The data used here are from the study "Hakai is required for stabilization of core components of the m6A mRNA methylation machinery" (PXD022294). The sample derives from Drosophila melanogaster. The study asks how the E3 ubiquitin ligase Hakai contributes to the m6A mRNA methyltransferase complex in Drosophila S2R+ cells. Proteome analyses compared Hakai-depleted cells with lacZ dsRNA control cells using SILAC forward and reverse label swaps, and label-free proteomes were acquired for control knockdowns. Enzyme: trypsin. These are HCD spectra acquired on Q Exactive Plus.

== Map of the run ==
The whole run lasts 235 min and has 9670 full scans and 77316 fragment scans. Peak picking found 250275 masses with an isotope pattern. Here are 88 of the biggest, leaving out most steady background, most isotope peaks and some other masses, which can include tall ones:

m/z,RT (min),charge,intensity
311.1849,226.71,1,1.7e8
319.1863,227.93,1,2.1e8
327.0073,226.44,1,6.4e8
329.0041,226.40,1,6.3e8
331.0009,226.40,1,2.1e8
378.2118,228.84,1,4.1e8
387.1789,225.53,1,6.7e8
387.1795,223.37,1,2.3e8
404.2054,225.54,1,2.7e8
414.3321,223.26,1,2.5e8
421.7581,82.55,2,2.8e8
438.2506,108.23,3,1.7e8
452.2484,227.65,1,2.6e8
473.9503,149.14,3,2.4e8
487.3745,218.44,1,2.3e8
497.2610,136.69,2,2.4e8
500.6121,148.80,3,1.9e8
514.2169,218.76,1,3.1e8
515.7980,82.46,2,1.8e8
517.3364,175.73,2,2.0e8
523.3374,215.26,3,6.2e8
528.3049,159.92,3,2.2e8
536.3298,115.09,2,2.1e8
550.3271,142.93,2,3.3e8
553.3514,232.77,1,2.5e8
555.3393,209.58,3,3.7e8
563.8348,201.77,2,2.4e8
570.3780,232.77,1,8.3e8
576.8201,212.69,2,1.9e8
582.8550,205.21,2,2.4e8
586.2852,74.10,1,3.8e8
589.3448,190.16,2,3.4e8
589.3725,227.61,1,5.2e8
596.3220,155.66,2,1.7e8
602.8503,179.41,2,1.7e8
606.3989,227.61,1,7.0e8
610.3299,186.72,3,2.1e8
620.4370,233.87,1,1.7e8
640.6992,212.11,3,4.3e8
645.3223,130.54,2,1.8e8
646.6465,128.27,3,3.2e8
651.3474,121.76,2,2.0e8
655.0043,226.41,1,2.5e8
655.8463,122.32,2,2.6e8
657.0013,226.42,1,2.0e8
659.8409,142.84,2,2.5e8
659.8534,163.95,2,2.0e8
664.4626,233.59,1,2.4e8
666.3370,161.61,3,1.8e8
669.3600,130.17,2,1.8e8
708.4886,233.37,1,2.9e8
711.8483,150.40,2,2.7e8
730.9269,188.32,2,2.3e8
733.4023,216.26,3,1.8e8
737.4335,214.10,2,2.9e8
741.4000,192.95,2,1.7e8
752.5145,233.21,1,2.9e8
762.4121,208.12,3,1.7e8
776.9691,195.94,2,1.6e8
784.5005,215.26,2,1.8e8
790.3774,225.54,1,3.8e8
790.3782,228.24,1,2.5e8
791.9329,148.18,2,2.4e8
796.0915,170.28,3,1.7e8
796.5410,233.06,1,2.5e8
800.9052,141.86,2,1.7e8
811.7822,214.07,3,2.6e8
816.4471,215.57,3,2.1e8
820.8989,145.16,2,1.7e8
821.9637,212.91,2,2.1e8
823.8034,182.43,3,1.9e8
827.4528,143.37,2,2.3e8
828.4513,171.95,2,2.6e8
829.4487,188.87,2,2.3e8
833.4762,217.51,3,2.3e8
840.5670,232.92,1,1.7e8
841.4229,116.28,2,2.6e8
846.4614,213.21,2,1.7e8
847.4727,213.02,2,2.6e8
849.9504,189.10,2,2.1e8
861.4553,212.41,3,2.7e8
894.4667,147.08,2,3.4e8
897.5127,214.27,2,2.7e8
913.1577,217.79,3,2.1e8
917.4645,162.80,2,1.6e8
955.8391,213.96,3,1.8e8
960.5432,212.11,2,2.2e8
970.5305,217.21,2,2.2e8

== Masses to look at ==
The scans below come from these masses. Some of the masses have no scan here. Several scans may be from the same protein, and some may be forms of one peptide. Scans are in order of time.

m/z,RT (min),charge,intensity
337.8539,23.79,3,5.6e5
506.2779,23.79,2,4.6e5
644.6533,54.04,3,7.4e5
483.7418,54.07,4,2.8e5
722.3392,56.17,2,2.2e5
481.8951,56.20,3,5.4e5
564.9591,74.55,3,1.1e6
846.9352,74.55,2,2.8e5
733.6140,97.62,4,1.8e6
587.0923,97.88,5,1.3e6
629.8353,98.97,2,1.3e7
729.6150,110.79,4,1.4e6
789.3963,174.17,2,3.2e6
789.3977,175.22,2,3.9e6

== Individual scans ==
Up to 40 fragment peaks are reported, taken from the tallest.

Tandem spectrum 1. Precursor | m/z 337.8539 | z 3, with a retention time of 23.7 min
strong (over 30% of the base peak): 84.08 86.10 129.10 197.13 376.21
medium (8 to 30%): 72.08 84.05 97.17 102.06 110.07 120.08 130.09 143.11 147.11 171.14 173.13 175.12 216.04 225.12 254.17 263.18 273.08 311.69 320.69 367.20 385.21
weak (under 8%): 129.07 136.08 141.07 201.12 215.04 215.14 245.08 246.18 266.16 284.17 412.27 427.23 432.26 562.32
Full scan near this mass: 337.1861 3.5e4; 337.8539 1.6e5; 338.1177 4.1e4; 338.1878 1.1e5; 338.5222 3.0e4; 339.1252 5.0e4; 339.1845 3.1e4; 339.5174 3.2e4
Proposed peptides: {"ELEDLKHK": "very high"}
Fragment matches: 84.05 immonium E-H2O; 84.08 immonium K-NH3; 86.10 immonium L/I; 102.06 a_1; 110.07 immonium H; 129.10 y_1-H2O; 130.09 y_1-NH3; 147.11 y_1; 215.14 a_2; 225.12 b_2-H2O; 245.08 internal ED; 263.18 y_4 2+; 266.16 y_2-H2O; 284.17 y_2; 311.69 y_5-H2O 2+; 320.69 y_5 2+; 376.21 y_6-H2O 2+; 385.21 y_6 2+; 412.27 y_3

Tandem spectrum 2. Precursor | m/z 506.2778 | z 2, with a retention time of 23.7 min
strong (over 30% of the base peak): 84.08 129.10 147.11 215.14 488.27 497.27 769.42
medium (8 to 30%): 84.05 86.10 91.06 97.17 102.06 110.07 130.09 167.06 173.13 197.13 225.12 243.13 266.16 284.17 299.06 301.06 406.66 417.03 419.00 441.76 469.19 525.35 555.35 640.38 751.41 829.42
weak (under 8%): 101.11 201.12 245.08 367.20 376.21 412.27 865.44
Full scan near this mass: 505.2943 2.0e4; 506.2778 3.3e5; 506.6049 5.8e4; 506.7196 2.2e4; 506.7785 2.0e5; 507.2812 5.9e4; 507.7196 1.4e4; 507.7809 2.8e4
The same neutral mass as scan 1, at another charge and at about the same time. Recurring here: that scan's y_1, y_2 and y_3.
Proposed peptides: {"ELEDLKHK": "very high"}
Fragment matches: 84.05 immonium E-H2O; 84.08 immonium K-NH3; 86.10 immonium L/I; 101.11 immonium K; 102.06 a_1; 110.07 immonium H; 129.10 y_1-H2O; 130.09 y_1-NH3; 147.11 y_1; 215.14 a_2; 225.12 b_2-H2O; 243.13 b_2; 245.08 internal ED; 266.16 y_2-H2O; 284.17 y_2; 376.21 y_6-H2O 2+; 412.27 y_3; 441.76 y_7 2+; 469.19 b_4-H2O; 497.27 precursor-H2O 2+; 525.35 y_4; 640.38 y_5; 751.41 y_6-H2O; 769.42 y_6; 865.44 b_7

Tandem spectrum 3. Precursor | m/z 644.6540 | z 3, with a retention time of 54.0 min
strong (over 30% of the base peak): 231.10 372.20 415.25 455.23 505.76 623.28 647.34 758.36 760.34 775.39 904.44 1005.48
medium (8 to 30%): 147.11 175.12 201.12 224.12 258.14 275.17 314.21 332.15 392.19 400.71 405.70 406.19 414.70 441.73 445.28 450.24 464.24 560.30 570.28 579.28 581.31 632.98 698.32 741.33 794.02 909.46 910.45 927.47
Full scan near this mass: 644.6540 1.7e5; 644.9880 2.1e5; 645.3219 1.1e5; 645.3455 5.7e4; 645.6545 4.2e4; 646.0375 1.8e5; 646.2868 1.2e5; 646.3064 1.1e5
Proposed peptides: {"QKEHASFVTEQSDAVQK": "very high"}
Fragment matches: 147.11 y_1; 201.12 internal VT; 231.10 internal TE; 258.14 y_2-NH3; 275.17 y_2; 405.70 b_7-H2O 2+; 406.19 b_7-NH3 2+; 414.70 b_7 2+; 445.28 y_4; 455.23 b_8-H2O 2+; 464.24 b_8 2+; 505.76 b_9-H2O 2+; 560.30 y_5; 570.28 b_10-H2O 2+; 579.28 b_10 2+; 647.34 y_6; 758.36 y_7-NH3; 775.39 y_7; 904.44 y_8; 909.46 b_8-H2O; 910.45 b_8-NH3; 927.47 b_8; 1005.48 y_9

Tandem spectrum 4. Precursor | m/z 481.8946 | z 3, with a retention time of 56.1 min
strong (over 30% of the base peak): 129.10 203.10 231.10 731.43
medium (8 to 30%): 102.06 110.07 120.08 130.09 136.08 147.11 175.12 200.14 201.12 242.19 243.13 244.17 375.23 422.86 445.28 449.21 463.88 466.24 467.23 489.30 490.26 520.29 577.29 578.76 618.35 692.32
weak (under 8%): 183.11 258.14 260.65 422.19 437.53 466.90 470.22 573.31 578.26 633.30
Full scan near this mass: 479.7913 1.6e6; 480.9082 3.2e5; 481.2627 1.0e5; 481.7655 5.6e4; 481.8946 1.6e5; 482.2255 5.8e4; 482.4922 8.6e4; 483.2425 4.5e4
Proposed peptides: {"EHLSPSTDSDSLR": "very high"}
Fragment matches: 102.06 a_1; 110.07 immonium H; 175.12 y_1; 375.23 y_3; 449.21 b_4-H2O; 467.23 b_4; 490.26 y_4; 577.29 y_5; 633.30 b_6-H2O; 692.32 y_6

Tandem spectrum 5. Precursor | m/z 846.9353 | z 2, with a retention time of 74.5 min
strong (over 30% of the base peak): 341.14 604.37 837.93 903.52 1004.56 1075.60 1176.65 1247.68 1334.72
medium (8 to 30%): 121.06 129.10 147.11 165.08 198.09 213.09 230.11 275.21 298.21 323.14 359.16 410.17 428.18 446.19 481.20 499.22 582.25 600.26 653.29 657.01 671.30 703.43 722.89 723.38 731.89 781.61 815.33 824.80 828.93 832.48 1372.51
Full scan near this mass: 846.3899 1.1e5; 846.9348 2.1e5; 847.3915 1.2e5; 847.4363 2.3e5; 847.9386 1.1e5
Proposed peptides: {"ETQSATATAEVSELKK": "very high"}
Fragment matches: 129.10 y_1-H2O; 147.11 y_1; 213.09 b_2-H2O; 230.11 internal TQ; 275.21 y_2; 341.14 b_3-H2O; 359.16 b_3; 428.18 b_4-H2O; 446.19 b_4; 499.22 b_5-H2O; 600.26 b_6-H2O; 604.37 y_5; 671.30 b_7-H2O; 703.43 y_6; 722.89 y_14-H2O 2+; 723.38 y_14-NH3 2+; 731.89 y_14 2+; 832.48 y_7; 837.93 precursor-H2O 2+; 903.52 y_8; 1004.56 y_9; 1075.60 y_10; 1176.65 y_11; 1247.68 y_12; 1334.72 y_13

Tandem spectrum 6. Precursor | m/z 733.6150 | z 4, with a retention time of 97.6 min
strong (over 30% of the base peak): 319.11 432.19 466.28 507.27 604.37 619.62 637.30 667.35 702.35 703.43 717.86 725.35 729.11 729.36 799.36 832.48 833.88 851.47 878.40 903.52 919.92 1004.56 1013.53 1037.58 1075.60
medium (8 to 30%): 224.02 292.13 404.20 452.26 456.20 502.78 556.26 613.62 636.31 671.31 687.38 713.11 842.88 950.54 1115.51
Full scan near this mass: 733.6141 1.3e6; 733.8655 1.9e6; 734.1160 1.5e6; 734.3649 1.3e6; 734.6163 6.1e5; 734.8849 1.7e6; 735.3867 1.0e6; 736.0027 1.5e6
Relative to scan 5, this peptide measures about 1238.57 Da heavier. Shared peaks include that scan's y_5, y_6, y_7, y_8, y_9 and y_10.
Proposed peptides: {"AEQHAVQM[Oxidation]AEKETQSATATAEVSELKK": "high"}
Fragment matches: 452.26 y_8 2+; 456.20 b_8 2+; 502.78 y_9 2+; 604.37 y_5; 619.62 b_17 3+; 636.31 b_6; 703.43 y_6; 729.11 precursor-H2O 4+; 729.36 precursor-NH3 4+; 799.36 b_14 2+; 832.48 y_7; 833.88 b_15-H2O 2+; 842.88 b_15 2+; 878.40 b_16 2+; 903.52 y_8; 919.92 b_17-H2O 2+; 1004.56 y_9; 1075.60 y_10

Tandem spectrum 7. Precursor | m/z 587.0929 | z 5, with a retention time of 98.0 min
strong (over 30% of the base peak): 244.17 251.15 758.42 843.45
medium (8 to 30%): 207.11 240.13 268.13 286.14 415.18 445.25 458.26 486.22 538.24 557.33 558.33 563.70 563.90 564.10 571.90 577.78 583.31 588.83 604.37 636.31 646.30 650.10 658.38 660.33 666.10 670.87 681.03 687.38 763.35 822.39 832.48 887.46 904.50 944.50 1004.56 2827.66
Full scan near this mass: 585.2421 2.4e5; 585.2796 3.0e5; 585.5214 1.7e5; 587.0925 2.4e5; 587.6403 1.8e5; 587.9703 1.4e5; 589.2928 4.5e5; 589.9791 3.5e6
Same neutral mass as scan 6, at another charge and at about the same time. Recurring here: scan 6's b_6, y_5, y_7 and y_9.
Proposed peptides: {"AEQHAVQM[Oxidation]AEKETQSATATAEVSELKK": "low"}
Fragment matches: 588.83 y_11 2+; 604.37 y_5; 636.31 b_6; 832.48 y_7; 1004.56 y_9

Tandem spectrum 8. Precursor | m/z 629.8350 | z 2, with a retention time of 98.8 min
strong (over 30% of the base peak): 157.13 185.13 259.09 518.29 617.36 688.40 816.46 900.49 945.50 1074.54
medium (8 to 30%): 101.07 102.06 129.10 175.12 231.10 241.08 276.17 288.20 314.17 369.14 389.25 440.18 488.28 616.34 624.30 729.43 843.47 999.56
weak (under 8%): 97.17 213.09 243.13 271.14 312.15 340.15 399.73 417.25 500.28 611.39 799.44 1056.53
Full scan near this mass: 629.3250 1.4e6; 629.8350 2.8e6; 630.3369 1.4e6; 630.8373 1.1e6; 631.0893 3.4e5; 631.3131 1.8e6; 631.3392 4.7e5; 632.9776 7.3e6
Proposed peptides: {"AIEEQAVELTR": "very high"}
Fragment matches: 101.07 immonium Q; 102.06 immonium E; 157.13 a_2; 175.12 y_1; 185.13 b_2; 231.10 internal EE-CO; 241.08 internal EE-H2O; 243.13 internal IE; 259.09 internal EE; 276.17 y_2; 314.17 b_3; 389.25 y_3; 399.73 y_7-H2O 2+; 500.28 y_4-H2O; 518.29 y_4; 617.36 y_5; 624.30 b_6-H2O; 688.40 y_6; 799.44 y_7-NH3; 816.46 y_7; 945.50 y_8; 1056.53 y_9-H2O; 1074.54 y_9

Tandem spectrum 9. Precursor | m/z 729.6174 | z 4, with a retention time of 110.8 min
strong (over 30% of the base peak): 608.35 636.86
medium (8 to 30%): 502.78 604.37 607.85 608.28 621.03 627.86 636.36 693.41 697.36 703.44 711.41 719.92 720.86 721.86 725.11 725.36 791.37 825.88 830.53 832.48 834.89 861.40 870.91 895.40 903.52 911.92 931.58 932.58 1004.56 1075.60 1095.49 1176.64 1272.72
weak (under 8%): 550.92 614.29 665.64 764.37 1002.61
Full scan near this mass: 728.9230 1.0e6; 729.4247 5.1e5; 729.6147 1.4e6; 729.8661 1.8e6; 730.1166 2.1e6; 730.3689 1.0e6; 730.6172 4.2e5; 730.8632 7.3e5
Compared with scan 6, the neutral mass is about 15.99 Da lighter. The peaks in common include that scan's y_5, y_6, y_7, y_8, y_9, y_9 2+ and y_10. Shifted by that mass, divided by the ion's charge: that scan's b_14 2+ to 791.37, b_15 2+ to 834.89, b_17 3+ to 614.29.
Proposed peptides: {"AEQHAVQMAEKETQSATATAEVSELKK": "high"}
Fragment matches: 502.78 y_9 2+; 604.37 y_5; 614.29 b_17 3+; 703.44 y_6; 725.11 precursor-H2O 4+; 725.36 precursor-NH3 4+; 764.37 b_7; 791.37 b_14 2+; 825.88 b_15-H2O 2+; 832.48 y_7; 834.89 b_15 2+; 861.40 b_16-H2O 2+; 895.40 b_8; 903.52 y_8; 911.92 b_17-H2O 2+; 1004.56 y_9; 1075.60 y_10; 1095.49 b_10; 1176.64 y_11

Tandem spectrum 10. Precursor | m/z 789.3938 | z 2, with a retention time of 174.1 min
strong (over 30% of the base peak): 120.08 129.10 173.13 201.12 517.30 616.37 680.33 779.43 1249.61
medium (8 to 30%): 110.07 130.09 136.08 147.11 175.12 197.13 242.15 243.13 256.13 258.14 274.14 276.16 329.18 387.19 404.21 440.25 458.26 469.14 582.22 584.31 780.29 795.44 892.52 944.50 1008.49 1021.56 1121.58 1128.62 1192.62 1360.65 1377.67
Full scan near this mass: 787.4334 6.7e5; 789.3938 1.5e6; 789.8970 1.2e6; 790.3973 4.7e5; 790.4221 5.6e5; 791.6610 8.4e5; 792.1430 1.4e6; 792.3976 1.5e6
Proposed peptides: {"SLQC[Nethylmaleimide]ELYVLQEK": "very high"}
Fragment matches: 129.10 y_1-H2O; 130.09 y_1-NH3; 136.08 immonium Y; 147.11 y_1; 173.13 a_2; 201.12 b_2; 242.15 internal LQ; 243.13 internal EL; 258.14 y_2-H2O; 276.16 y_2; 329.18 b_3; 387.19 y_3-NH3; 404.21 y_3; 517.30 y_4; 616.37 y_5; 680.33 y_10-H2O 2+; 779.43 y_6; 892.52 y_7; 1021.56 y_8; 1249.61 y_9; 1360.65 y_10-NH3; 1377.67 y_10
Apparently also in the isolation window: TATIAIANTWLTM[Oxidation]R [z=2] - 175.12 y_1; 274.14 b_3; 458.26 b_5; 1008.49 y_8; 1121.58 y_9; 1192.62 y_10

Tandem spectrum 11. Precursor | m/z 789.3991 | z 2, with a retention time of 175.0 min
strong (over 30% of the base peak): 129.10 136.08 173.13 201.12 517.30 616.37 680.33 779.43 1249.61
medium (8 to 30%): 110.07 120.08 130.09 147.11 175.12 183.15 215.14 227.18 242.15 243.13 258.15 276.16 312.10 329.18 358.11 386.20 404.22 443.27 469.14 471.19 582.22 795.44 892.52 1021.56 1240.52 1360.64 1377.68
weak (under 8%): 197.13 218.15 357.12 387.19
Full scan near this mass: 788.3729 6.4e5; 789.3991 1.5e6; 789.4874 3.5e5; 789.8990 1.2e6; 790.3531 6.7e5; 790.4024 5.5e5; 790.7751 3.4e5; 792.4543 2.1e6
The same precursor as scan 10. Recurring here: scan 10's y_3, y_4, y_5, y_6, y_7, y_8, y_9 and y_10.
Proposed peptides: {"SLQC[Nethylmaleimide]ELYVLQEK": "very high"}
Fragment matches: 129.10 y_1-H2O; 130.09 y_1-NH3; 136.08 immonium Y; 147.11 y_1; 173.13 a_2; 201.12 b_2; 215.14 internal EL-CO; 242.15 internal LQ; 243.13 internal EL; 258.15 y_2-H2O; 276.16 y_2; 329.18 b_3; 357.12 internal QC[Nethylmaleimide]; 358.11 internal C[Nethylmaleimide]E; 386.20 y_3-H2O; 387.19 y_3-NH3; 404.22 y_3; 471.19 internal C[Nethylmaleimide]EL; 517.30 y_4; 616.37 y_5; 680.33 y_10-H2O 2+; 779.43 y_6; 892.52 y_7; 1021.56 y_8; 1249.61 y_9; 1360.64 y_10-NH3; 1377.68 y_10

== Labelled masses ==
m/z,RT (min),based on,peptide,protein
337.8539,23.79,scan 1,ELEDLKHK,Golgin245
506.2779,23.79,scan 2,ELEDLKHK,Golgin245
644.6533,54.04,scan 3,QKEHASFVTEQSDAVQK,Golgin245
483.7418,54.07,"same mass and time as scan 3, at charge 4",QKEHASFVTEQSDAVQK,Golgin245
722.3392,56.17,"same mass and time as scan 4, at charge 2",EHLSPSTDSDSLR,Golgin245
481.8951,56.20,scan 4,EHLSPSTDSDSLR,Golgin245
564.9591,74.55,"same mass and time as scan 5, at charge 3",ETQSATATAEVSELKK,Golgin245
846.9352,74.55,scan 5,ETQSATATAEVSELKK,Golgin245
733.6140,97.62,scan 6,AEQHAVQM[Oxidation]AEKETQSATATAEVSELKK,Golgin245
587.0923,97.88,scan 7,AEQHAVQM[Oxidation]AEKETQSATATAEVSELKK (uncertain),"Golgin245, if the peptide is right"
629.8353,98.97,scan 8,AIEEQAVELTR,Golgin245
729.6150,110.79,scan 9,AEQHAVQMAEKETQSATATAEVSELKK,Golgin245
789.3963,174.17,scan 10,SLQC[Nethylmaleimide]ELYVLQEK,Golgin245
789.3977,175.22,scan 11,SLQC[Nethylmaleimide]ELYVLQEK,Golgin245

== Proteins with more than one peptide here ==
- Scans 1, 2, 3, 4, 5, 6, 8, 9, 10 and 11: 7 peptides of SD05887p (Golgin245, Q8T8Q5). These scans cover residues 1170-1236, 1278-1290 and 1299-1306 of its 1489 residues. Scan 7 may belong here too.